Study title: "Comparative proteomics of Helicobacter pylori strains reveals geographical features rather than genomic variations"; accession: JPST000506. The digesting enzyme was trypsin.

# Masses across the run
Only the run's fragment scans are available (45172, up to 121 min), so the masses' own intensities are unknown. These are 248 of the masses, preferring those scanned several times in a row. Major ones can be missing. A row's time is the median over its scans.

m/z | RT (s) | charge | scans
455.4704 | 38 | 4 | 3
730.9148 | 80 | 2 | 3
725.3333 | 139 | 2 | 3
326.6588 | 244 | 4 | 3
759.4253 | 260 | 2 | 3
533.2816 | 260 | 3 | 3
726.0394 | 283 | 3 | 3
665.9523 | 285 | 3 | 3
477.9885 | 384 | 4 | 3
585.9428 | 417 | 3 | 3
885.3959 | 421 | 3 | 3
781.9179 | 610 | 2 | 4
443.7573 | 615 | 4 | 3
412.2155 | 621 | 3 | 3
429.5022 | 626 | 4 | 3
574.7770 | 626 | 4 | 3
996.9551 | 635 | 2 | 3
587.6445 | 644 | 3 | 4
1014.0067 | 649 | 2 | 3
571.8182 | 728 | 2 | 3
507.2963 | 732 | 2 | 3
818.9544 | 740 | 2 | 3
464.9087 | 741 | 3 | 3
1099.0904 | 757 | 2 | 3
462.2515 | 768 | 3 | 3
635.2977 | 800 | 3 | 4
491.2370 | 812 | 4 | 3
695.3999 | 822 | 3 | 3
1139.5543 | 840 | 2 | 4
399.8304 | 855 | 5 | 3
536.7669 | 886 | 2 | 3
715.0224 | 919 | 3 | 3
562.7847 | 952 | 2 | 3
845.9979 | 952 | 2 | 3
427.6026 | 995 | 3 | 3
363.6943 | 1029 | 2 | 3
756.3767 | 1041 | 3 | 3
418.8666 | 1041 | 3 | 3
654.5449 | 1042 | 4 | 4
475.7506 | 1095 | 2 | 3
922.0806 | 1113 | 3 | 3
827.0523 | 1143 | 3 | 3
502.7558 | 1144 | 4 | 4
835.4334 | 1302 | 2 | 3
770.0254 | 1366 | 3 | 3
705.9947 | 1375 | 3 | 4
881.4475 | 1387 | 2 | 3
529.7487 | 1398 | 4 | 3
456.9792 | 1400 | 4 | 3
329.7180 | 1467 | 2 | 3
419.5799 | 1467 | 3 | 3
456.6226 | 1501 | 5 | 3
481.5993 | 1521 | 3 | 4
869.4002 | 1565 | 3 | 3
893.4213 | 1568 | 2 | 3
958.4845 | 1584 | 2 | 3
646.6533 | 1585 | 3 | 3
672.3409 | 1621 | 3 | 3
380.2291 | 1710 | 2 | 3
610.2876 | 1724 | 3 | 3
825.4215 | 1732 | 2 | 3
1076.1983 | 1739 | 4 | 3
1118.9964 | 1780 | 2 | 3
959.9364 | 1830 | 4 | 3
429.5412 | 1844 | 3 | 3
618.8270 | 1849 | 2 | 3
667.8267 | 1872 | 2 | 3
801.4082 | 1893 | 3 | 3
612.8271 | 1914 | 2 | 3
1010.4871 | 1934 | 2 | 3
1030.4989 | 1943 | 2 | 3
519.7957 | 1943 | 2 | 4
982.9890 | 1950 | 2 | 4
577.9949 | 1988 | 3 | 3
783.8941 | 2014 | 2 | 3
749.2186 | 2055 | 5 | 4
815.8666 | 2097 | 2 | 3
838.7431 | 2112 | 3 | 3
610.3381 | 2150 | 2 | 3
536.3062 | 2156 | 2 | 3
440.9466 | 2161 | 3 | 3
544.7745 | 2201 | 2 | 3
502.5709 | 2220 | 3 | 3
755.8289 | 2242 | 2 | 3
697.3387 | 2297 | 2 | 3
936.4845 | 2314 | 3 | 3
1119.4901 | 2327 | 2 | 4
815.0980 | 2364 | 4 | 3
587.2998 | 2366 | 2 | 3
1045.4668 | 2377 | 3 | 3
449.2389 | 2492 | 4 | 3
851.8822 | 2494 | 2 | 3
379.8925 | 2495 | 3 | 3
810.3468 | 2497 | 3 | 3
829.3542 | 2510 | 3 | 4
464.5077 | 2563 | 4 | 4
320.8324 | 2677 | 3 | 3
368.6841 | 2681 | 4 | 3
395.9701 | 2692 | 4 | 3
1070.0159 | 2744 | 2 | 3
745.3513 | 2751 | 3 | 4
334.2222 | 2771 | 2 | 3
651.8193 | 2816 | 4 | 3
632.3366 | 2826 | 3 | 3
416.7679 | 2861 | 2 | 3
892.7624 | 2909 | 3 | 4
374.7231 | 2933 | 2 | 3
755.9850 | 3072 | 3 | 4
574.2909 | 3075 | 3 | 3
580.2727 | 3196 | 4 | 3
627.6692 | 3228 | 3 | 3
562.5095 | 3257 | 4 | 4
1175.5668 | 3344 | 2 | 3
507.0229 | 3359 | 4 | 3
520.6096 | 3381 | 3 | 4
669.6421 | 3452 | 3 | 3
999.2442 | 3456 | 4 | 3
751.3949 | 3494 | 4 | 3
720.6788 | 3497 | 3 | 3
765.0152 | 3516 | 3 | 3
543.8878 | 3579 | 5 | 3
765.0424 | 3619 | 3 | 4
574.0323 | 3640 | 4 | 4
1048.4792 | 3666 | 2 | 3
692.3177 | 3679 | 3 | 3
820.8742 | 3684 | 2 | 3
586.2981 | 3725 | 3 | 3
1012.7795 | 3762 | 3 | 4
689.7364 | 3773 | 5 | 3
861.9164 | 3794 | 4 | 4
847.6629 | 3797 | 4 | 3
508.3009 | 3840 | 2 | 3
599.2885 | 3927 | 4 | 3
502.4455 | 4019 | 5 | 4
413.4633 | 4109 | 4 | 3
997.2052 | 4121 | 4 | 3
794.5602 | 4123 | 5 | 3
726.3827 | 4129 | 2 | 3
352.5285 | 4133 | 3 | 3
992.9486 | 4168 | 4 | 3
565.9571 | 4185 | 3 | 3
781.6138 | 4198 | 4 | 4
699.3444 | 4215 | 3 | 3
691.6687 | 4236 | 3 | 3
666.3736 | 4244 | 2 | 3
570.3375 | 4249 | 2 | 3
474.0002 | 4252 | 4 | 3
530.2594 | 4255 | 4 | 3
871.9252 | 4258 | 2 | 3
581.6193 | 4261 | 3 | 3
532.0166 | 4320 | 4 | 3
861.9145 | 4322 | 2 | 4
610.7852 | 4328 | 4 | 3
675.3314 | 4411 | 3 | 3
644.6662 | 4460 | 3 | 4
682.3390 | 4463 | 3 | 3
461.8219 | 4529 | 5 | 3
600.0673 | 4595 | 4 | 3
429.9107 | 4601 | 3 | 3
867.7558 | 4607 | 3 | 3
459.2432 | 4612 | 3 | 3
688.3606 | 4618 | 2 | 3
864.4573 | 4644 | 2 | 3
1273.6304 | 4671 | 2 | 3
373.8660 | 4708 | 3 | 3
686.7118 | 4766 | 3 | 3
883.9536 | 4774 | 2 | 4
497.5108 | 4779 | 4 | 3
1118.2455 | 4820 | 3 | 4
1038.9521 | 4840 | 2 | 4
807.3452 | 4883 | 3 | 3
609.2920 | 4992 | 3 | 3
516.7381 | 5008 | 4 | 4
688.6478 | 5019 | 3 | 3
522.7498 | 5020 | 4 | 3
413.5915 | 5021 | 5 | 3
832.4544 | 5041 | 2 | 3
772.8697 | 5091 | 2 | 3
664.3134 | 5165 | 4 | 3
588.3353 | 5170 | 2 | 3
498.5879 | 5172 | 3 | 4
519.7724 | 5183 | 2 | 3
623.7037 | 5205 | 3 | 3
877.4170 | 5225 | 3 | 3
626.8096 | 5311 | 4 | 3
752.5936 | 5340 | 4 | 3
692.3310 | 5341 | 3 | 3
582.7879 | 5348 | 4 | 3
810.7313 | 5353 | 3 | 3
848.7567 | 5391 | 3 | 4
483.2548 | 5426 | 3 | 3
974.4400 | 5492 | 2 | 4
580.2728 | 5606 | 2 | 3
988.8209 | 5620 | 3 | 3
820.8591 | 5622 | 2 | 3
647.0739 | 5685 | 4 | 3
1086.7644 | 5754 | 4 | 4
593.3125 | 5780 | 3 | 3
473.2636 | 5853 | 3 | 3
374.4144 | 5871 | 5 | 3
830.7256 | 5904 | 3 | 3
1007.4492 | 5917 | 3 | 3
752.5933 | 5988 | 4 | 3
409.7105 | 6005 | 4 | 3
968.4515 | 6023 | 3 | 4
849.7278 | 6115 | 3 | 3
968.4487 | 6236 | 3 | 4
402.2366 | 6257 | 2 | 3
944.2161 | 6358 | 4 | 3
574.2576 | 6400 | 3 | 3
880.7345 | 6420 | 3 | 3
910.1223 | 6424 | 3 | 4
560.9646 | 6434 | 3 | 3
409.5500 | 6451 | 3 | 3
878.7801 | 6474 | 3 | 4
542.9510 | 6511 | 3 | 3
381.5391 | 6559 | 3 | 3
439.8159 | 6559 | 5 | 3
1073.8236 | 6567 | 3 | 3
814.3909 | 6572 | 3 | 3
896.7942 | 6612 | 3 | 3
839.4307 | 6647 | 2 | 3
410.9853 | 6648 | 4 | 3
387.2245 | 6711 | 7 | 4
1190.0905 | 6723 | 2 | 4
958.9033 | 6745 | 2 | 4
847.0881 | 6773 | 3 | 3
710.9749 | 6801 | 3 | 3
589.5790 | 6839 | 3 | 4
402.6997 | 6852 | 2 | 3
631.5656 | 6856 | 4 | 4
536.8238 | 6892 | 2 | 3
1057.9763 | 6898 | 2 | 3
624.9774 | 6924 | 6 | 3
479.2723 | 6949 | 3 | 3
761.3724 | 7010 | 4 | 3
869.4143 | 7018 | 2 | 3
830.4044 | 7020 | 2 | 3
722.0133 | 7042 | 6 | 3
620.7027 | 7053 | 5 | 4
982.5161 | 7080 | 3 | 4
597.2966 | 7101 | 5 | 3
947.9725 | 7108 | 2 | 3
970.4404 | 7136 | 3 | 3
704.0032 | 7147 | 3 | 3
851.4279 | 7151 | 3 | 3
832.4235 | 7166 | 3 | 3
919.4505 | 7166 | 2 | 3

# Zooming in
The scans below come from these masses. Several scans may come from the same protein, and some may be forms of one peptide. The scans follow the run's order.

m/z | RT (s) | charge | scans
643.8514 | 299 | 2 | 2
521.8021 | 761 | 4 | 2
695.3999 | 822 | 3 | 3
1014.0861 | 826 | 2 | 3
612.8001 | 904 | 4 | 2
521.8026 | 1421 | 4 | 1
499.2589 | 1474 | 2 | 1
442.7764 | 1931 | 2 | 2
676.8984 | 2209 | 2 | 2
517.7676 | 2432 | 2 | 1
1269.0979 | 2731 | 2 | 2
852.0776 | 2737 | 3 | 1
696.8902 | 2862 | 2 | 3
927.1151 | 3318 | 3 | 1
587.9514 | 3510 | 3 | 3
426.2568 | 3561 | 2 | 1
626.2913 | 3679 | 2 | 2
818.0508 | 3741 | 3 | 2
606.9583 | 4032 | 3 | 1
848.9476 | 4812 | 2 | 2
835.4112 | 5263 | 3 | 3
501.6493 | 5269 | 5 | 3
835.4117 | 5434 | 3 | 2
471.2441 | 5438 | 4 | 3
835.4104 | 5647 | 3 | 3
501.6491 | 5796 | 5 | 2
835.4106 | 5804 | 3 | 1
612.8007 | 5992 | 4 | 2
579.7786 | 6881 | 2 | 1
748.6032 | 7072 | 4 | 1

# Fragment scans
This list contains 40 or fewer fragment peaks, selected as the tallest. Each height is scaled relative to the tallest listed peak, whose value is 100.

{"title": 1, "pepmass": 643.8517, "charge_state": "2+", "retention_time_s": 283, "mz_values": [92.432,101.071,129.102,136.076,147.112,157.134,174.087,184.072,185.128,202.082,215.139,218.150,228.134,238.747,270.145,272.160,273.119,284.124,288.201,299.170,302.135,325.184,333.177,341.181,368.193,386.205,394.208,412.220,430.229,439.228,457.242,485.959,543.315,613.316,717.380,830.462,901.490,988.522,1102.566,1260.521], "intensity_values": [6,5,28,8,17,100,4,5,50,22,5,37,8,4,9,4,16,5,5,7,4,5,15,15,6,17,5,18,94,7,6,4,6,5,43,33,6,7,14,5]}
Annotated peaks: 129.102 -> y(1)-H2O, 147.112 -> y(1), 157.134 -> a(2), 174.087 -> int(NS-CO), 184.072 -> int(NS-H2O), 185.128 -> b(2), 202.082 -> int(NS), 218.150 -> y(2), 228.134 -> int(IN), 272.160 -> int(SAI), 273.119 -> int(NSA), 284.124 -> int(PN[Deamidated]A), 299.170 -> b(3), 333.177 -> y(3), 368.193 -> b(4)-H2O, 386.205 -> b(4), 412.220 -> y(4)-H2O, 430.229 -> y(4), 439.228 -> b(5)-H2O, 457.242 -> b(5), 543.315 -> y(5), 613.316 -> y(6)-NH3, 717.380 -> y(7), 830.462 -> y(8), 901.490 -> y(9), 988.522 -> y(10), 1102.566 -> y(11)
Interpretation: AINSAISSLPN[Deamidated]AK
Confidence: 99%

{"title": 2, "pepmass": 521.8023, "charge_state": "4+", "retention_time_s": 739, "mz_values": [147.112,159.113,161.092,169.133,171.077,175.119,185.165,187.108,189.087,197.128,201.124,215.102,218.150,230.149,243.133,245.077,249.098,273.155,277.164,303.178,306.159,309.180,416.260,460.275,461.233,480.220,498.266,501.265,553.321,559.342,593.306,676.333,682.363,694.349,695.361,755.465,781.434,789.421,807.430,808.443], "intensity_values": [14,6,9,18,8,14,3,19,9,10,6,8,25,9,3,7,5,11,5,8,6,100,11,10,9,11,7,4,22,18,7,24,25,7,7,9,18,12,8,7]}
Annotated peaks: 147.112 -> y(1), 201.124 -> y(2)-NH3, 218.150 -> y(2), 460.275 -> y(4), 480.220 -> b(4), 501.265 -> b(9)(2+), 559.342 -> y(5), 593.306 -> b(5), 676.333 -> b(6)-H2O, 694.349 -> b(6), 755.465 -> y(7), 789.421 -> b(7)-H2O, 807.430 -> b(7), 808.443 -> b(7) 13C
Interpretation: [Carbamidomethyl]-IHGDLTLHGVTKPVVLEAK
Confidence: 70%
Also possible: IH[Carbamidomethyl]GDLTLHGVTKPVVLEAK [5%]

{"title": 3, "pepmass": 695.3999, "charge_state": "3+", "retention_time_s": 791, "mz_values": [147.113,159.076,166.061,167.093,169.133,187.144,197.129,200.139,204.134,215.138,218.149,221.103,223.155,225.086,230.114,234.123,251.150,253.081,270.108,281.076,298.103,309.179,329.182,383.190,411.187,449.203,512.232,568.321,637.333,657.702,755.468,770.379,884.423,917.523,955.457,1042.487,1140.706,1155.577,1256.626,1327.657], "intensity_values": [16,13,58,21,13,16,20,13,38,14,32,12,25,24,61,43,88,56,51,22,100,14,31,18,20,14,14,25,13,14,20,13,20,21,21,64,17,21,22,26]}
Annotated peaks: 147.113 -> y(1), 200.139 -> y(2)-H2O, 218.149 -> y(2), 223.155 -> a(2), 251.150 -> b(2), 329.182 -> y(3)-H2O, 637.333 -> b(6), 657.702 -> y(18)(3+), 755.468 -> y(7), 917.523 -> y(17)(2+), 1140.706 -> y(11)
Interpretation: IHGDLTLH[Carbamidomethyl]GVTKPVVLEAK
Confidence: 35%

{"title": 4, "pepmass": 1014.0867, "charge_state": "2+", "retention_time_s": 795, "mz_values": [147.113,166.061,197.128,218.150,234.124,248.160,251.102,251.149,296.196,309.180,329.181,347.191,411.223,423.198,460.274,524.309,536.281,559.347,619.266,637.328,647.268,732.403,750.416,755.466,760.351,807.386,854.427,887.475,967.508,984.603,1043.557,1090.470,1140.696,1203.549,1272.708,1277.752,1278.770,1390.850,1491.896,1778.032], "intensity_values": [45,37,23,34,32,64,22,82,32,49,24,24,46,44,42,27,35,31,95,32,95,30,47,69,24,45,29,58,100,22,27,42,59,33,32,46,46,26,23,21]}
Annotated peaks: 147.113 -> y(1), 197.128 -> int(PV), 218.150 -> y(2), 251.149 -> b(2), 296.196 -> int(PVV), 329.181 -> y(3)-H2O, 347.191 -> y(3), 423.198 -> b(4), 460.274 -> y(4), 536.281 -> b(5), 559.347 -> y(5), 637.328 -> b(6), 732.403 -> b(7)-H2O, 750.416 -> b(7), 755.466 -> y(7), 887.475 -> b(8), 984.603 -> y(9), 1043.557 -> b(10), 1140.696 -> y(11), 1272.708 -> b(12), 1277.752 -> y(12), 1278.770 -> y(12) 13C, 1390.850 -> y(13), 1491.896 -> y(14)
Interpretation: IHGDLTLHGVTKPVVLEAK
Confidence: 99%

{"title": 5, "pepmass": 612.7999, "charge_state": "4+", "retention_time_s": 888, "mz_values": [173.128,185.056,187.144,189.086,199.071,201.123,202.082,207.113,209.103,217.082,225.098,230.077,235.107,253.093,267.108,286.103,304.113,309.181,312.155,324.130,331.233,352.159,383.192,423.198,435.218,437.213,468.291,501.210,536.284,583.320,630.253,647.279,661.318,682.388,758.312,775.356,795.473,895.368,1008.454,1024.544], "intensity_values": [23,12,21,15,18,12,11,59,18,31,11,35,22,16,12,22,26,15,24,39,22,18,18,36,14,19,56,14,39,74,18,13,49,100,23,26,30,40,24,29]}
Annotated peaks: 173.128 -> int(IS-CO), 189.086 -> int(SE-CO), 199.071 -> int(SE-H2O), 201.123 -> int(IS), 202.082 -> int(N[Deamidated]N-CO), 207.113 -> a(2), 209.103 -> int(HA), 217.082 -> int(SE), 225.098 -> int(DH-CO), 230.077 -> int(N[Deamidated]N), 235.107 -> b(2), 253.093 -> int(DH), 267.108 -> int(EH), 286.103 -> int(SES-H2O), 304.113 -> int(SES), 324.130 -> int(DHA), 331.233 -> y(3), 352.159 -> int(VDH), 423.198 -> int(VDHA), 437.213 -> int(DHAI), 468.291 -> y(4), 501.210 -> b(4), 583.320 -> y(5), 630.253 -> b(5), 647.279 -> b(11)-H2O(2+), 682.388 -> y(6), 758.312 -> b(6), 795.473 -> y(7), 895.368 -> b(7), 1008.454 -> b(8), 1024.544 -> y(9)
Interpretation: AYEHEQHISESIN[Deamidated]NIVDHAIK
Confidence: 55%
Also possible: AYEHEQHISESINN[Deamidated]IVDHAIK [45%]

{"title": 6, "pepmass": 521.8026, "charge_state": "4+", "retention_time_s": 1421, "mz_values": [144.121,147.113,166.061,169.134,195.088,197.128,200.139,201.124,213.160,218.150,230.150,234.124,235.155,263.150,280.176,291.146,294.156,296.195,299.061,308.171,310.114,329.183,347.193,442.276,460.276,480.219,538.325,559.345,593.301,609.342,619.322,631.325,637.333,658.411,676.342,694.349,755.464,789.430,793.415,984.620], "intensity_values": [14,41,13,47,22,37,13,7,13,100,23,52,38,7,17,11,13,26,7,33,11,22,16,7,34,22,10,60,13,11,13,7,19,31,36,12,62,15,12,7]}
Relative to scan 4, this peptide measures about 57.02 Da heavier. The peaks in common include that scan's y(1), y(2), y(3), y(4), y(5), y(7) and y(9). Shifted by that mass: scan 4's b(2) to 308.171, b(4) to 480.219, b(5) to 593.301, b(6) to 694.349.
Annotated peaks: 147.113 -> y(1), 169.134 -> int(PV-CO), 195.088 -> int(HG), 197.128 -> int(PV), 200.139 -> y(2)-H2O, 201.124 -> y(2)-NH3, 213.160 -> int(VL), 218.150 -> y(2), 230.150 -> int(TK), 280.176 -> y(5)(2+), 294.156 -> int(HGV), 296.195 -> int(PVV), 308.171 -> b(2), 310.114 -> int(HGD), 329.183 -> y(3)-H2O, 347.193 -> y(3), 460.276 -> y(4), 480.219 -> b(4), 538.325 -> int(PVVLE), 559.345 -> y(5), 593.301 -> b(5), 658.411 -> y(6), 676.342 -> b(6)-H2O, 694.349 -> b(6), 755.464 -> y(7), 789.430 -> b(7)-H2O, 984.620 -> y(9)
Interpretation: [Carbamidomethyl]-IHGDLTLHGVTKPVVLEAK
Confidence: 65%
Also possible: IH[Carbamidomethyl]GDLTLHGVTKPVVLEAK [5%]

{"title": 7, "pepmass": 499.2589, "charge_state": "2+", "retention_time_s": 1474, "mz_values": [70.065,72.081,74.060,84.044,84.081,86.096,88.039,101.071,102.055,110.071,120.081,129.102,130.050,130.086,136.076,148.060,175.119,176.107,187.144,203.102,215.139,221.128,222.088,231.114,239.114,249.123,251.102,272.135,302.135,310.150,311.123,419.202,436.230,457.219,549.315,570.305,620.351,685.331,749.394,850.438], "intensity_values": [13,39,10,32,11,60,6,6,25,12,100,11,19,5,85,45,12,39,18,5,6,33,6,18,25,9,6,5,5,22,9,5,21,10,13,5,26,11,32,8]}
Annotated peaks: 74.060 -> T immonium, 84.044 -> E-H2O immonium, 86.096 -> L/I immonium, 102.055 -> E immonium, 120.081 -> F immonium, 175.119 -> y(1), 221.128 -> a(2), 231.114 -> b(2)-H2O, 249.123 -> b(2), 272.135 -> y(2)-NH3, 302.135 -> int(TEA), 419.202 -> y(3)-NH3, 436.230 -> y(3), 549.315 -> y(4), 620.351 -> y(5), 749.394 -> y(6), 850.438 -> y(7)
Interpretation: FTEAIFNR
Confidence: 99%

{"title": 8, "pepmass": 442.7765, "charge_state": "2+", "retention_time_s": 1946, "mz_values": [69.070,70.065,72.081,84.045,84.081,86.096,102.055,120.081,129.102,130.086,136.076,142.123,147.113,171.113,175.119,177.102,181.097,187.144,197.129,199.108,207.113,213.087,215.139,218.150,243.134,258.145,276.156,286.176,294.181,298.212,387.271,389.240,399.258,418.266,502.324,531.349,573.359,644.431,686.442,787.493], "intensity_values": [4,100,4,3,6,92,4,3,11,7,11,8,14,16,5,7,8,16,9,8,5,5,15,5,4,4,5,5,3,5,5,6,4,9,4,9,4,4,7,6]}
Annotated peaks: 70.065 -> P immonium, 84.045 -> E-H2O immonium, 84.081 -> K-NH3 immonium, 86.096 -> L/I immonium, 102.055 -> E immonium, 129.102 -> y(1)-H2O, 130.086 -> y(1)-NH3, 147.113 -> y(1), 171.113 -> a(2), 181.097 -> b(2)-H2O, 187.144 -> int(TL-CO), 197.129 -> int(TL-H2O), 199.108 -> b(2), 215.139 -> int(TL), 243.134 -> int(LE), 258.145 -> y(2)-H2O, 276.156 -> y(2), 286.176 -> int(TLA), 294.181 -> b(3)-H2O, 298.212 -> int(LAL), 389.240 -> y(3), 399.258 -> int(TLAL), 502.324 -> y(4), 573.359 -> y(5), 686.442 -> y(6), 787.493 -> y(7)
Interpretation: PTLALLEK
Confidence: 99%

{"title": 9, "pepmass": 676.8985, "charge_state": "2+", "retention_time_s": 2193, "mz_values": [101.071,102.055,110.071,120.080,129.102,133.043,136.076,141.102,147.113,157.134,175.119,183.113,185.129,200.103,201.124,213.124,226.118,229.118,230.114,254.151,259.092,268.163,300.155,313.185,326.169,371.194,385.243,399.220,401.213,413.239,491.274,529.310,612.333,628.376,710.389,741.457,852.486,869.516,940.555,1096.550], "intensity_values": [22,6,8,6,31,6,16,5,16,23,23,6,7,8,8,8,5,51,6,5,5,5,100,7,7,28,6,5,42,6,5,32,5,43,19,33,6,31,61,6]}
Annotated peaks: 101.071 -> Q immonium, 102.055 -> E immonium, 157.134 -> int(AL-CO), 175.119 -> y(1), 185.129 -> int(AL), 200.103 -> int(AQ), 201.124 -> a(2), 229.118 -> b(2), 300.155 -> b(3), 313.185 -> int(LAQ), 371.194 -> int(DALA), 385.243 -> a(4), 401.213 -> y(3), 413.239 -> b(4), 529.310 -> y(4), 612.333 -> b(6), 628.376 -> y(5), 741.457 -> y(6), 852.486 -> y(7)-NH3, 869.516 -> y(7), 940.555 -> y(8)
Interpretation: LDALAQIVKPER
Confidence: 99%

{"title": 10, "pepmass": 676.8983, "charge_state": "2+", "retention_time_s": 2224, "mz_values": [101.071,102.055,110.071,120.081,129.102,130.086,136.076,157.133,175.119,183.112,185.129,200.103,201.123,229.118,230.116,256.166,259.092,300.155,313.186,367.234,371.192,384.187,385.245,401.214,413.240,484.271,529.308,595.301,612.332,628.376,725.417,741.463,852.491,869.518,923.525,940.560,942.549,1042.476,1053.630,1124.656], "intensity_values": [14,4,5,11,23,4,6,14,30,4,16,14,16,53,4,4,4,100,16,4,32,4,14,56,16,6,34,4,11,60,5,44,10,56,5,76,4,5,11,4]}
The same precursor as scan 9. Shared peaks include that scan's b(6), y(1), y(3), y(4), y(5), y(6), y(7) and y(8).
Annotated peaks: 101.071 -> Q immonium, 102.055 -> E immonium, 157.133 -> int(AL-CO), 175.119 -> y(1), 185.129 -> int(AL), 200.103 -> int(AQ), 201.123 -> a(2), 229.118 -> b(2), 256.166 -> int(ALA), 300.155 -> b(3), 313.186 -> int(LAQ), 371.192 -> int(DALA), 384.187 -> y(3)-NH3, 385.245 -> a(4), 401.214 -> y(3), 413.240 -> b(4), 484.271 -> b(5), 529.308 -> y(4), 595.301 -> b(6)-NH3, 612.332 -> b(6), 628.376 -> y(5), 725.417 -> b(7), 741.463 -> y(6), 852.491 -> y(7)-NH3, 869.518 -> y(7), 923.525 -> y(8)-NH3, 940.560 -> y(8), 1053.630 -> y(9)
Interpretation: LDALAQIVKPER
Confidence: 99%

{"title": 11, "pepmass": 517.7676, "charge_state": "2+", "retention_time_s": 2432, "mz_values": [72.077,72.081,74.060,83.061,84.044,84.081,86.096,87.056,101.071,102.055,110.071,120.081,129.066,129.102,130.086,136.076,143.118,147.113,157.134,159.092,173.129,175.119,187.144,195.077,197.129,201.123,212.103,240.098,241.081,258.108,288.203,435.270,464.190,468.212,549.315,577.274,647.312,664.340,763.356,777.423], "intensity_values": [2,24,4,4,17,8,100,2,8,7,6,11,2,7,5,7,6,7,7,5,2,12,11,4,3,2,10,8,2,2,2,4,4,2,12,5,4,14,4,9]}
Annotated peaks: 84.044 -> E-H2O immonium, 86.096 -> L/I immonium, 87.056 -> N immonium, 101.071 -> a(1), 102.055 -> E immonium, 120.081 -> F immonium, 175.119 -> y(1), 240.098 -> b(2)-H2O, 241.081 -> b(2)-NH3, 258.108 -> b(2), 288.203 -> y(2), 435.270 -> y(3), 468.212 -> b(4)-H2O, 549.315 -> y(4), 647.312 -> y(5)-NH3, 664.340 -> y(5), 777.423 -> y(6)
Interpretation: QEIDNFLR
Confidence: 99%

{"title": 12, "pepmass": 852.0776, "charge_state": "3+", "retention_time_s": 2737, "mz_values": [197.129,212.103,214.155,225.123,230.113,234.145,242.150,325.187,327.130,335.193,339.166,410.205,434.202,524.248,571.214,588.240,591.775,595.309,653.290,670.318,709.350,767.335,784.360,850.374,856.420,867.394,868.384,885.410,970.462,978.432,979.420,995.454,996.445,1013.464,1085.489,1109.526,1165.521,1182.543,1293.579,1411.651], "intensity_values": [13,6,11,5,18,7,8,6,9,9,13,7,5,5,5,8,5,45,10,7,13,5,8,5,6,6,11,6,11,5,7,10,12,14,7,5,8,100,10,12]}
Annotated peaks: 212.103 -> int(NP), 214.155 -> a(2), 225.123 -> b(2)-NH3, 230.113 -> int(TQ), 234.145 -> y(2), 242.150 -> b(2), 335.193 -> y(3), 339.166 -> b(3)-NH3, 410.205 -> b(4)-NH3, 524.248 -> b(5)-NH3, 595.309 -> y(5), 653.290 -> b(6)-NH3, 670.318 -> b(6), 709.350 -> y(6), 767.335 -> b(7)-NH3, 784.360 -> b(7), 856.420 -> y(7), 867.394 -> b(8)-H2O, 868.384 -> b(8)-NH3, 885.410 -> b(8), 970.462 -> y(8), 995.454 -> b(9)-H2O, 996.445 -> b(9)-NH3, 1013.464 -> b(9), 1109.526 -> b(10)-NH3
Interpretation: QLNANENTQITQPENFNPYTSK with an M+3 precursor
Confidence: 99%

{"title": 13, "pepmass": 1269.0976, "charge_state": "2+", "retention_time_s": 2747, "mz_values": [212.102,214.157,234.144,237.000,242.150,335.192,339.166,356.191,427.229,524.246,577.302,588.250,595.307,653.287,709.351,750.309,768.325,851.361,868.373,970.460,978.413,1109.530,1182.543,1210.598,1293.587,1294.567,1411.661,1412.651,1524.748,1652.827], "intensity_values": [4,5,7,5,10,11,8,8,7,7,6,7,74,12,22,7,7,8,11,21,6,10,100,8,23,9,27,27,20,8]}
Annotated peaks: 212.102 -> int(NP), 214.157 -> a(2), 234.144 -> y(2), 242.150 -> b(2), 335.192 -> y(3), 339.166 -> b(3)-NH3, 356.191 -> b(3), 427.229 -> b(4), 524.246 -> b(5)-NH3, 577.302 -> y(5)-H2O, 595.307 -> y(5), 653.287 -> b(6)-NH3, 709.351 -> y(6), 868.373 -> b(8)-NH3, 970.460 -> y(8), 1109.530 -> b(10)-NH3, 1182.543 -> y(10)
Interpretation: QLNANENTQITQPDNFNPYTSK
Confidence: 99%

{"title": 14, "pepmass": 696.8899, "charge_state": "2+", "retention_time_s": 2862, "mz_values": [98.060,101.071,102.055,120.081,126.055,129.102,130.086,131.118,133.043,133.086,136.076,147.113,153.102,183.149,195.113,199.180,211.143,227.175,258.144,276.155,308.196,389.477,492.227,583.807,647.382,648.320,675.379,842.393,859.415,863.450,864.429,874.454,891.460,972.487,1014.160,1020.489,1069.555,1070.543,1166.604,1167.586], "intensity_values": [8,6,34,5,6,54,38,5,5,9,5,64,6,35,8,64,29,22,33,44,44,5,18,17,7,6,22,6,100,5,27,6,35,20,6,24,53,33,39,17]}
Annotated peaks: 102.055 -> E immonium, 129.102 -> y(1)-H2O, 130.086 -> y(1)-NH3, 147.113 -> y(1), 183.149 -> int(LP-CO), 195.113 -> int(PP), 199.180 -> a(2), 211.143 -> int(LP), 227.175 -> b(2), 258.144 -> y(2)-H2O, 276.155 -> y(2), 308.196 -> int(LPP), 492.227 -> y(4), 583.807 -> y(11)(2+), 648.320 -> y(6), 842.393 -> y(8)-NH3, 859.415 -> y(8), 972.487 -> y(9), 1069.555 -> y(10), 1070.543 -> y(10) 13C, 1166.604 -> y(11)
Interpretation: LLPPLPNGVSEEK
Confidence: 99%

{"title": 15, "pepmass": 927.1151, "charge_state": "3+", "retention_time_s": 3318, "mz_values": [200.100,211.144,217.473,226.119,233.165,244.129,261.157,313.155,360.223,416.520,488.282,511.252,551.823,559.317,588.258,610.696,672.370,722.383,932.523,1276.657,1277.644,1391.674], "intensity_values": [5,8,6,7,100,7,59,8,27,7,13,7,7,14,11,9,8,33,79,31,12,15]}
Annotated peaks: nothing assigned
Interpretation: no reliable match

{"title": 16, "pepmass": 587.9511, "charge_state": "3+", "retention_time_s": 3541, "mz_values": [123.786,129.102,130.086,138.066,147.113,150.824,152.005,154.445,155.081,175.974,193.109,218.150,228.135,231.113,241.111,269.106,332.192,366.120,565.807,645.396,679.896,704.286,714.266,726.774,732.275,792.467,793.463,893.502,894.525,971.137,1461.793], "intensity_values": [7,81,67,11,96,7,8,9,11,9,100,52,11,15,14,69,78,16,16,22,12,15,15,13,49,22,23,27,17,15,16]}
Annotated peaks: 129.102 -> y(1)-H2O, 130.086 -> y(1)-NH3, 147.113 -> y(1), 218.150 -> y(2), 228.135 -> int(IN), 241.111 -> a(2), 269.106 -> b(2), 332.192 -> y(3), 366.120 -> b(3)-H2O, 645.396 -> y(6), 704.286 -> a(7), 714.266 -> b(7)-H2O, 732.275 -> b(7), 792.467 -> y(7), 893.502 -> y(8)
Interpretation: HMDGFGSHTFSLINAK
Confidence: 99%

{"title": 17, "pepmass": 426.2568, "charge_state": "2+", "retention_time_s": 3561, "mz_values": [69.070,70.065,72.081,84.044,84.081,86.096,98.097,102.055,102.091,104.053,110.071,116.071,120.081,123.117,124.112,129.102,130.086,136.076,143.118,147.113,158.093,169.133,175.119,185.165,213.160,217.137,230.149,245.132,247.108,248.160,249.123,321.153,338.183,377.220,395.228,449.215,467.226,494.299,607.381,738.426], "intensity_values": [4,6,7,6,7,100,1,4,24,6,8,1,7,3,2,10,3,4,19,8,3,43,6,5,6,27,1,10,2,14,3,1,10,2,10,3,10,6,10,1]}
Annotated peaks: 72.081 -> V immonium, 84.081 -> K-NH3 immonium, 86.096 -> L/I immonium, 104.053 -> M immonium, 120.081 -> F immonium, 129.102 -> y(1)-H2O, 130.086 -> y(1)-NH3, 147.113 -> y(1), 185.165 -> int(IV-CO), 213.160 -> int(IV), 217.137 -> a(2), 230.149 -> y(2)-H2O, 245.132 -> b(2), 248.160 -> y(2), 249.123 -> int(FT), 377.220 -> y(3)-H2O, 395.228 -> y(3), 494.299 -> y(4), 607.381 -> y(5), 738.426 -> y(6)
Interpretation: LMIVFTK
Confidence: 99%

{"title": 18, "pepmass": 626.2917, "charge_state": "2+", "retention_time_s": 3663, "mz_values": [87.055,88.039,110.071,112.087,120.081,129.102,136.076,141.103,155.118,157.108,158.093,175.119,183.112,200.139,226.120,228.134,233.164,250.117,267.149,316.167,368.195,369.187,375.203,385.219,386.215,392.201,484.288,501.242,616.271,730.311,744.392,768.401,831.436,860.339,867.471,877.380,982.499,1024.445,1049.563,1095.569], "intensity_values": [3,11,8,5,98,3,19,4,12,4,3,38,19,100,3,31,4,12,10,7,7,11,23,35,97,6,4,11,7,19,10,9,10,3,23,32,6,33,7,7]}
Annotated peaks: 87.055 -> a(1), 88.039 -> D immonium, 112.087 -> R-NH3 immonium, 120.081 -> F immonium, 157.108 -> y(1)-H2O, 158.093 -> y(1)-NH3, 175.119 -> y(1), 200.139 -> a(2), 228.134 -> b(2), 369.187 -> y(3)-NH3, 375.203 -> b(3), 386.215 -> y(3), 501.242 -> y(4), 616.271 -> y(5), 730.311 -> y(6), 877.380 -> y(7), 1024.445 -> y(8)
Interpretation: NLFFNDDPNR
Confidence: 99%

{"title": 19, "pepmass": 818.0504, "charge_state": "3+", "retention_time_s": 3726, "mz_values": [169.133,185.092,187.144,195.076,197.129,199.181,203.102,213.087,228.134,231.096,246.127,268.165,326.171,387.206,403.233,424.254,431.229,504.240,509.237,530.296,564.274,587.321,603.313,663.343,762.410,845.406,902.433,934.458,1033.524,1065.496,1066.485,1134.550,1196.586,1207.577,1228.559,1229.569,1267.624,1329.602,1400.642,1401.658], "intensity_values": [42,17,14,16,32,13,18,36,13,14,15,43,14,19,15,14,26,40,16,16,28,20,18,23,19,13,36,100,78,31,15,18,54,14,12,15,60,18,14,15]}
Annotated peaks: 203.102 -> a(2), 213.087 -> b(2)-H2O, 231.096 -> b(2), 326.171 -> b(3)-H2O, 504.240 -> y(4), 603.313 -> y(5), 845.406 -> y(7), 902.433 -> y(8), 1065.496 -> y(9), 1066.485 -> y(9) 13C, 1228.559 -> y(10), 1229.569 -> y(10) 13C, 1400.642 -> y(12), 1401.658 -> y(12) 13C
Interpretation: ETLNSLEQHTAYYGNQVNQDK
Confidence: 90%

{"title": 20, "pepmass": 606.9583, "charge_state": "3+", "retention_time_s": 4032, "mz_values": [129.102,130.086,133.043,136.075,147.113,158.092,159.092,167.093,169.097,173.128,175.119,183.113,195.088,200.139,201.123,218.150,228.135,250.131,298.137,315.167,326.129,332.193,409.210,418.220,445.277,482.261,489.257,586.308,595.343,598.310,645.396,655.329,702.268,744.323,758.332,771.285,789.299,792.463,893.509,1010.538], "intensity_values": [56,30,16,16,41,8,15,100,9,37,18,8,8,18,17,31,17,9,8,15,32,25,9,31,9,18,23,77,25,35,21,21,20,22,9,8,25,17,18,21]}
Relative to scan 16, this peptide measures about 57.02 Da heavier. Shared peaks include that scan's y(1), y(2), y(3), y(6), y(7) and y(8). Shifted by that mass: scan 16's b(2) to 326.129, b(7) to 789.299.
Annotated peaks: 129.102 -> y(1)-H2O, 130.086 -> y(1)-NH3, 147.113 -> y(1), 167.093 -> a(1), 195.088 -> b(1), 200.139 -> y(2)-H2O, 201.123 -> y(2)-NH3, 218.150 -> y(2), 228.135 -> int(IN), 315.167 -> y(3)-NH3, 326.129 -> b(2), 332.193 -> y(3), 445.277 -> y(4), 645.396 -> y(6), 702.268 -> b(6), 771.285 -> b(7)-H2O, 789.299 -> b(7), 792.463 -> y(7), 893.509 -> y(8)
Interpretation: [Carbamidomethyl]-HMDGFGSHTFSLINAK
Confidence: 50%
Also possible: H[Carbamidomethyl]MDGFGSHTFSLINAK [35%]

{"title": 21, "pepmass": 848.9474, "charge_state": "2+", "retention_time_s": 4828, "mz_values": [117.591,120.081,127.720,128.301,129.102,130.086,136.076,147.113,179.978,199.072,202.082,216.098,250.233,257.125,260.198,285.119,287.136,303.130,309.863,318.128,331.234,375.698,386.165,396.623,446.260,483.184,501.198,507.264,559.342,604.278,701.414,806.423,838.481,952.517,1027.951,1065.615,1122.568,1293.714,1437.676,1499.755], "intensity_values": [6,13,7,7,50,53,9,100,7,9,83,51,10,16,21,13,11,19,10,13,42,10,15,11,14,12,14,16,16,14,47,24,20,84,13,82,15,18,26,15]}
Annotated peaks: 129.102 -> y(1)-H2O, 130.086 -> y(1)-NH3, 147.113 -> y(1), 202.082 -> b(2), 216.098 -> int(NT), 260.198 -> y(2), 285.119 -> b(3)-H2O, 303.130 -> b(3), 318.128 -> int(TTD), 331.234 -> y(3), 386.165 -> b(4)-H2O, 446.260 -> y(4), 501.198 -> b(5)-H2O, 559.342 -> y(5), 701.414 -> y(7), 838.481 -> y(8), 952.517 -> y(9), 1065.615 -> y(10), 1293.714 -> y(12), 1437.676 -> b(14)
Interpretation: SNTTDILNHAALDAIK
Confidence: 99%

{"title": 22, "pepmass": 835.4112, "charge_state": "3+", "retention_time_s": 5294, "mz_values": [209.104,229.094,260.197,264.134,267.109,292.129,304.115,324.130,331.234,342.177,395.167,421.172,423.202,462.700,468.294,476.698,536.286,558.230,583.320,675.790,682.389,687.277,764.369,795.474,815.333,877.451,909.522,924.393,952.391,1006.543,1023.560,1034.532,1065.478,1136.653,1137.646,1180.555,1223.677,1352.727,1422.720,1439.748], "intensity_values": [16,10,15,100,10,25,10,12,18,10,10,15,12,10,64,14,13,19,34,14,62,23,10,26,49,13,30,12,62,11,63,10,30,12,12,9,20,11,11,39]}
Annotated peaks: 209.104 -> int(HA), 229.094 -> int(NN), 260.197 -> y(2), 264.134 -> a(2), 267.109 -> int(EH), 292.129 -> b(2), 304.115 -> int(SES), 324.130 -> int(DHA), 331.234 -> y(3), 342.177 -> int(INN), 395.167 -> int(HEQ), 421.172 -> b(3), 423.202 -> int(VDHA), 468.294 -> y(4), 476.698 -> b(7)(2+), 558.230 -> b(4), 583.320 -> y(5), 675.790 -> b(11)-H2O(2+), 682.389 -> y(6), 687.277 -> b(5), 795.474 -> y(7), 815.333 -> b(6), 909.522 -> y(8), 924.393 -> a(7), 952.391 -> b(7), 1023.560 -> y(9), 1065.478 -> b(8), 1136.653 -> y(10), 1137.646 -> y(10) 13C, 1223.677 -> y(11), 1352.727 -> y(12), 1422.720 -> y(13)-NH3, 1439.748 -> y(13)
Interpretation: [Carbamidomethyl]-AYEHEQHISESINNIVDHAIK
Confidence: 75%

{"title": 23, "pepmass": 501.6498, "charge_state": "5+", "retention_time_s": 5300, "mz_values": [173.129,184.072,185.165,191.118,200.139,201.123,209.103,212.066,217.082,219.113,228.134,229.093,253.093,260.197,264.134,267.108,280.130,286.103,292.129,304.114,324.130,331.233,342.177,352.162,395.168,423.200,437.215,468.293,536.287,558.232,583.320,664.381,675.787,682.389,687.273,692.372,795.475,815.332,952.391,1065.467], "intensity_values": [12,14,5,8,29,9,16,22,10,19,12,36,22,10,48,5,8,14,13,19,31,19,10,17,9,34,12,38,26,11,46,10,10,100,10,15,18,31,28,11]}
Annotated peaks: 173.129 -> int(IS-CO), 201.123 -> int(IS), 209.103 -> int(HA), 217.082 -> int(SE), 228.134 -> y(6)(3+), 229.093 -> int(NN), 253.093 -> int(DH), 260.197 -> y(2), 264.134 -> a(2), 267.108 -> int(EH), 286.103 -> int(SES-H2O), 292.129 -> b(2), 304.114 -> int(SES), 324.130 -> int(DHA), 331.233 -> y(3), 342.177 -> int(INN), 352.162 -> int(VDH), 395.168 -> int(HEQ), 423.200 -> int(VDHA), 437.215 -> int(DHAI), 468.293 -> y(4), 558.232 -> b(4), 583.320 -> y(5), 664.381 -> y(6)-H2O, 675.787 -> b(11)-H2O(2+), 682.389 -> y(6), 687.273 -> b(5), 795.475 -> y(7), 815.332 -> b(6), 952.391 -> b(7), 1065.467 -> b(8)
Interpretation: [Carbamidomethyl]-AYEHEQHISESINNIVDHAIK
Confidence: 70%

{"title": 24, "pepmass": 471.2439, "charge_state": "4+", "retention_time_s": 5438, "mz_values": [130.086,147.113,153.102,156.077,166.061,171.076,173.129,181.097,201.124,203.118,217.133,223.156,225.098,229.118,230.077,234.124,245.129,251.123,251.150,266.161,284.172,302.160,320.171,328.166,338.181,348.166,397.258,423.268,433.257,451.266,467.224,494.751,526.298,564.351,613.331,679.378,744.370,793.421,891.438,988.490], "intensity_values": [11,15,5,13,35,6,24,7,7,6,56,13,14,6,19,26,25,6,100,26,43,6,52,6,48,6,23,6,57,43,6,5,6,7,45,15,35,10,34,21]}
Annotated peaks: 130.086 -> y(1)-NH3, 147.113 -> y(1), 173.129 -> int(SI-CO), 201.124 -> int(SI), 217.133 -> b(4)-H2O(2+), 223.156 -> a(2), 225.098 -> int(HS), 229.118 -> int(ID), 230.077 -> int(DN), 245.129 -> int(PF), 251.150 -> b(2), 266.161 -> y(2)-H2O, 284.172 -> y(2), 320.171 -> b(3)-H2O, 338.181 -> b(3), 397.258 -> y(3), 423.268 -> a(4), 433.257 -> b(4)-H2O, 451.266 -> b(4), 467.224 -> int(SEIH), 494.751 -> y(8)(2+), 526.298 -> y(4), 564.351 -> b(5), 613.331 -> y(5), 679.378 -> b(6), 744.370 -> y(6), 793.421 -> b(7), 891.438 -> y(7), 988.490 -> y(8)
Interpretation: IHSIIDNTPFMSEIHK
Confidence: 99%

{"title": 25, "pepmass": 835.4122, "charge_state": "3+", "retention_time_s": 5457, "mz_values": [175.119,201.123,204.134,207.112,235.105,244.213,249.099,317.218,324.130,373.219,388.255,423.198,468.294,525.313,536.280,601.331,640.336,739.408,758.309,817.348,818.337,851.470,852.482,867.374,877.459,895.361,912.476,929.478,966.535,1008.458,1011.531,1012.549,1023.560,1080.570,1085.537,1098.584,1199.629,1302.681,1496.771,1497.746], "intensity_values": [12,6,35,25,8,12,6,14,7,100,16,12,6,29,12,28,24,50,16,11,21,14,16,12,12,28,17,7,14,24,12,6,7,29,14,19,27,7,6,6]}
Annotated peaks: nothing assigned
Interpretation: none found

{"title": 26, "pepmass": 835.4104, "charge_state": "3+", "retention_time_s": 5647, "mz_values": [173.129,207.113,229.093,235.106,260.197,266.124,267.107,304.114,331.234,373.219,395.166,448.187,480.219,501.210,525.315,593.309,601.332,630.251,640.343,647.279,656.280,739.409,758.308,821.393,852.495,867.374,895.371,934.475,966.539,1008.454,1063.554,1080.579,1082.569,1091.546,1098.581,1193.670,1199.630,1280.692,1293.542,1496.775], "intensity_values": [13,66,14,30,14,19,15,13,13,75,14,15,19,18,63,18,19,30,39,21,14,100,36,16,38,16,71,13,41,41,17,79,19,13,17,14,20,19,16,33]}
Annotated peaks: 207.113 -> a(2), 229.093 -> int(NN), 235.106 -> b(2), 260.197 -> y(2), 266.124 -> int(QH), 267.107 -> int(EH), 304.114 -> int(SES), 331.234 -> y(3), 395.166 -> int(HEQ), 448.187 -> b(7)(2+), 480.219 -> int(VDH[Carbamidomethyl]A), 501.210 -> b(4), 525.315 -> y(4), 630.251 -> b(5), 640.343 -> y(5), 647.279 -> b(11)-H2O(2+), 656.280 -> b(11)(2+), 739.409 -> y(6), 758.308 -> b(6), 852.495 -> y(7), 867.374 -> a(7), 895.371 -> b(7), 966.539 -> y(8), 1008.454 -> b(8), 1063.554 -> y(9)-NH3, 1080.579 -> y(9), 1193.670 -> y(10), 1280.692 -> y(11), 1293.542 -> b(11)-H2O, 1496.775 -> y(13)
Interpretation: AYEHEQHISESINNIVDH[Carbamidomethyl]AIK
Confidence: 75%

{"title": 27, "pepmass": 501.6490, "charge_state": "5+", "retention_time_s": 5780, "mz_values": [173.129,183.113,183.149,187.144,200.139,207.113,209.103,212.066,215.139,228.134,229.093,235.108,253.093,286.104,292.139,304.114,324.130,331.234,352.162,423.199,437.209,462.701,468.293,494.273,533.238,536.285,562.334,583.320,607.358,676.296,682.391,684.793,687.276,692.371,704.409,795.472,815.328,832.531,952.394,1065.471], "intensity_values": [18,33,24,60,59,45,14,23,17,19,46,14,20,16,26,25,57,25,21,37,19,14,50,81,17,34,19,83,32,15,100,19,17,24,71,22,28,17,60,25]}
Annotated peaks: 228.134 -> y(6)(3+), 286.104 -> int(SES-H2O), 304.114 -> int(SES), 324.130 -> int(DHA), 331.234 -> y(3), 352.162 -> int(VDH), 423.199 -> int(VDHA), 437.209 -> int(DHAI), 468.293 -> y(4), 533.238 -> b(8)(2+), 583.320 -> y(5), 682.391 -> y(6), 684.793 -> b(11)(2+), 687.276 -> b(5), 795.472 -> y(7), 815.328 -> b(6), 952.394 -> b(7), 1065.471 -> b(8)
Interpretation: [Carbamidomethyl]-AYEHEQHISESINNIVDHAIK
Confidence: 40%
Also possible: AYEH[Carbamidomethyl]EQHISESINNIVDHAIK [20%]; AYEHE[Carbamidomethyl]QHISESINNIVDHAIK [5%]; AYE[Carbamidomethyl]HEQHISESINNIVDHAIK [5%]

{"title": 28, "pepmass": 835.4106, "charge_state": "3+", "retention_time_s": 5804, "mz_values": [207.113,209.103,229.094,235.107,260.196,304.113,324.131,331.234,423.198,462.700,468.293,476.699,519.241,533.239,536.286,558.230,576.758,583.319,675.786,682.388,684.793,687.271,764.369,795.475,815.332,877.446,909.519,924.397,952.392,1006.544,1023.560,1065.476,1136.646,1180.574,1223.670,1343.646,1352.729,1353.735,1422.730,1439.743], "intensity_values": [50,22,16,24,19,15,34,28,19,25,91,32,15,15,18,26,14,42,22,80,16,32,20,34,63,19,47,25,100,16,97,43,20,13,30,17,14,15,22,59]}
Annotated peaks: 209.103 -> int(HA), 229.094 -> int(NN), 260.196 -> y(2), 304.113 -> int(SES), 324.131 -> int(DHA), 331.234 -> y(3), 423.198 -> int(VDHA), 468.293 -> y(4), 476.699 -> b(7)(2+), 533.239 -> b(8)(2+), 558.230 -> b(4), 576.758 -> b(9)(2+), 583.319 -> y(5), 675.786 -> b(11)-H2O(2+), 682.388 -> y(6), 684.793 -> b(11)(2+), 687.271 -> b(5), 795.475 -> y(7), 815.332 -> b(6), 909.519 -> y(8), 924.397 -> a(7), 952.392 -> b(7), 1023.560 -> y(9), 1065.476 -> b(8), 1136.646 -> y(10), 1223.670 -> y(11), 1352.729 -> y(12), 1353.735 -> y(12) 13C, 1422.730 -> y(13)-NH3, 1439.743 -> y(13)
Interpretation: [Carbamidomethyl]-AYEHEQHISESINNIVDHAIK
Confidence: 55%
Also possible: AYEH[Carbamidomethyl]EQHISESINNIVDHAIK [15%]

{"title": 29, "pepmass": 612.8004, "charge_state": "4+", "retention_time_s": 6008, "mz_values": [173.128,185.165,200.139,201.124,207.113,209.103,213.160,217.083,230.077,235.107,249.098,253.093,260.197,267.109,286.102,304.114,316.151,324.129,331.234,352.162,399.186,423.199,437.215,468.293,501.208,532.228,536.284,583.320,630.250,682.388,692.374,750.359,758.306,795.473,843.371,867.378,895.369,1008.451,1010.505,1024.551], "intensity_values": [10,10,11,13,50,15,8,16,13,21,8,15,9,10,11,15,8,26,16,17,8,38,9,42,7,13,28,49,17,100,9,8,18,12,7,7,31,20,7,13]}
Annotated peaks: 173.128 -> int(IS-CO), 185.165 -> int(IV-CO), 201.124 -> int(IS), 207.113 -> a(2), 209.103 -> int(HA), 213.160 -> int(IV), 217.083 -> int(SE), 230.077 -> int(N[Deamidated]N), 235.107 -> b(2), 249.098 -> int(EH-H2O), 253.093 -> int(DH), 260.197 -> y(2), 267.109 -> int(EH), 286.102 -> int(SES-H2O), 304.114 -> int(SES), 316.151 -> int(SIN[Deamidated]), 324.129 -> int(DHA), 331.234 -> y(3), 352.162 -> int(VDH), 423.199 -> int(VDHA), 437.215 -> int(DHAI), 468.293 -> y(4), 501.208 -> b(4), 532.228 -> int(HEQH), 583.320 -> y(5), 630.250 -> b(5), 682.388 -> y(6), 758.306 -> b(6), 795.473 -> y(7), 867.378 -> a(7), 895.369 -> b(7), 1008.451 -> b(8), 1024.551 -> y(9)
Interpretation: AYEHEQHISESIN[Deamidated]NIVDHAIK
Confidence: 55%
Also possible: AYEHEQHISESINN[Deamidated]IVDHAIK [40%]

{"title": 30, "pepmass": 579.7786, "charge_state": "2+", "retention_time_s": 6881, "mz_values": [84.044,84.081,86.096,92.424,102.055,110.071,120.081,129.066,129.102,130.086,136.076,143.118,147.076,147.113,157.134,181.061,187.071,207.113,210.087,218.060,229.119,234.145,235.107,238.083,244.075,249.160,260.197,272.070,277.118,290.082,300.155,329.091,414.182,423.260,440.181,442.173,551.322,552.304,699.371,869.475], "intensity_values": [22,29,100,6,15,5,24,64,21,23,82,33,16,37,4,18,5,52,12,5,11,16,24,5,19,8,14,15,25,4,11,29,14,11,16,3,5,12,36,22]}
Annotated peaks: 84.044 -> E-H2O immonium, 84.081 -> K-NH3 immonium, 86.096 -> L/I immonium, 102.055 -> a(1), 120.081 -> F immonium, 129.102 -> y(1)-H2O, 130.086 -> y(1)-NH3, 136.076 -> Y immonium, 147.113 -> y(1), 218.060 -> int(C[Carbamidomethyl]G), 260.197 -> y(2), 272.070 -> b(2)-H2O, 277.118 -> int(FE), 290.082 -> b(2), 329.091 -> b(3)-H2O, 423.260 -> y(3), 440.181 -> int(FEY), 442.173 -> b(4)-H2O, 552.304 -> y(4), 699.371 -> y(5), 869.475 -> y(7)
Interpretation: EC[Carbamidomethyl]GIFEYIK
Confidence: 99%

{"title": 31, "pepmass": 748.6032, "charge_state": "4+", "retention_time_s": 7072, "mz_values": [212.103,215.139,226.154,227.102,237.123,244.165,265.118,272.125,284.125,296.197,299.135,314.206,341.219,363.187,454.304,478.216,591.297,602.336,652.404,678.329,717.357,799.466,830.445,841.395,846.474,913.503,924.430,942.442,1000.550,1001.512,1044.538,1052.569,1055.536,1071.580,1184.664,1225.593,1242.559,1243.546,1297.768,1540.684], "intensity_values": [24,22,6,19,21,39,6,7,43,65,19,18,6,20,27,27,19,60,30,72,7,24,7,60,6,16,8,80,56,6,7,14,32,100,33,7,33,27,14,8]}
Annotated peaks: 284.125 -> int(PEG), 299.135 -> int(PNS), 363.187 -> y(3), 478.216 -> y(4), 591.297 -> y(5), 678.329 -> y(6), 717.357 -> y(13)-H2O(2+), 841.395 -> y(7), 924.430 -> y(8)-H2O, 942.442 -> y(8), 1055.536 -> y(9), 1242.559 -> b(11), 1243.546 -> b(11) 13C, 1540.684 -> b(14)
Interpretation: SLQNMTHSTQNPNSPEGLLTYSLDTDK
Confidence: 85%

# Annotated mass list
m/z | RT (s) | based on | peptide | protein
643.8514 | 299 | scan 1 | AINSAISSLPN[Deamidated]AK | SabA N-terminal extracellular adhesion domain-containing protein (A0AB36KF49)
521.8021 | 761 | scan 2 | [Carbamidomethyl]-IHGDLTLHGVTKPVVLEAK (uncertain) | Polyisoprenoid-binding protein (A0A0J8GYW4), if the peptide is right
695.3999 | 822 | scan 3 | IHGDLTLH[Carbamidomethyl]GVTKPVVLEAK (only a guess) | Polyisoprenoid-binding protein (A0A0J8GYW4), if the peptide is right
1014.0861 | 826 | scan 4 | IHGDLTLHGVTKPVVLEAK | Polyisoprenoid-binding protein (A0A0J8GYW4)
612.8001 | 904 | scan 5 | AYEHEQHISESIN[Deamidated]NIVDHAIK (site uncertain) | ftnA
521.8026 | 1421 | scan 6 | [Carbamidomethyl]-IHGDLTLHGVTKPVVLEAK (uncertain) | Polyisoprenoid-binding protein (A0A0J8GYW4), if the peptide is right
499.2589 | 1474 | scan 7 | FTEAIFNR | AAA+ ATPase domain-containing protein (B1GYJ2)
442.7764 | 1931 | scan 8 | PTLALLEK | ureE
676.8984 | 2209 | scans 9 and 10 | LDALAQIVKPER | ychF
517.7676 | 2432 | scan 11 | QEIDNFLR | AAA+ ATPase domain-containing protein (B1GYJ2)
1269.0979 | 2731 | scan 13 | QLNANENTQITQPDNFNPYTSK | a variant or close relative of SabA N-terminal extracellular adhesion domain-containing protein (A0AB36KF49)
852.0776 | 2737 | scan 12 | QLNANENTQITQPENFNPYTSK with an M+3 precursor | SabA N-terminal extracellular adhesion domain-containing protein (A0AB36KF49)
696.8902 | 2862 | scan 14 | LLPPLPNGVSEEK | hslU
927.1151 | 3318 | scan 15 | not assigned | -
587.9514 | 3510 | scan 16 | HMDGFGSHTFSLINAK | katA
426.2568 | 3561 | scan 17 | LMIVFTK | Cag pathogenicity island protein (Q75XH1)
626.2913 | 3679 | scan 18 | NLFFNDDPNR | Cag pathogenicity island protein (Q75XH1)
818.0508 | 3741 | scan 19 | ETLNSLEQHTAYYGNQVNQDK | SabA N-terminal extracellular adhesion domain-containing protein (A0AB36KF49)
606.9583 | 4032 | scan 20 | [Carbamidomethyl]-HMDGFGSHTFSLINAK (site uncertain) | katA
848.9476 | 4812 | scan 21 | SNTTDILNHAALDAIK | a variant or close relative of tonB
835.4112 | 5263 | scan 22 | [Carbamidomethyl]-AYEHEQHISESINNIVDHAIK (uncertain) | ftnA, if the peptide is right
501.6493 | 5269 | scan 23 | [Carbamidomethyl]-AYEHEQHISESINNIVDHAIK (uncertain) | ftnA, if the peptide is right
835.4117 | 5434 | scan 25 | not assigned | -
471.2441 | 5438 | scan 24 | IHSIIDNTPFMSEIHK | ctkA
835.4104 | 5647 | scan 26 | AYEHEQHISESINNIVDH[Carbamidomethyl]AIK (uncertain) | ftnA, if the peptide is right
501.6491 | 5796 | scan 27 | [Carbamidomethyl]-AYEHEQHISESINNIVDHAIK (only a guess) | ftnA, if the peptide is right
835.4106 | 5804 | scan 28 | [Carbamidomethyl]-AYEHEQHISESINNIVDHAIK (uncertain) | ftnA, if the peptide is right
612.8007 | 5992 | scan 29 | AYEHEQHISESIN[Deamidated]NIVDHAIK (site uncertain) | ftnA
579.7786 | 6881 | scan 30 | EC[Carbamidomethyl]GIFEYIK | dapE
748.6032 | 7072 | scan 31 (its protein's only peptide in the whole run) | SLQNMTHSTQNPNSPEGLLTYSLDTDK | Membrane protein (A0A1A9H796) (rests on one peptide)

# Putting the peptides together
- Scans 1, 12, 13 and 19: 4 peptides of SabA N-terminal extracellular adhesion domain-containing protein (B0X41_06135, A0AB36KF49) or of its close relatives.
- Scans 7 and 11: 2 peptides of AAA+ ATPase domain-containing protein (B1GYJ2). These scans cover residues 106-113 and 380-387 of its 870 residues.
- Scans 17 and 18: 2 peptides of Cag pathogenicity island protein (HP0527, Q75XH1). These scans cover residues 411-420 and 1830-1836 of its 2002 residues.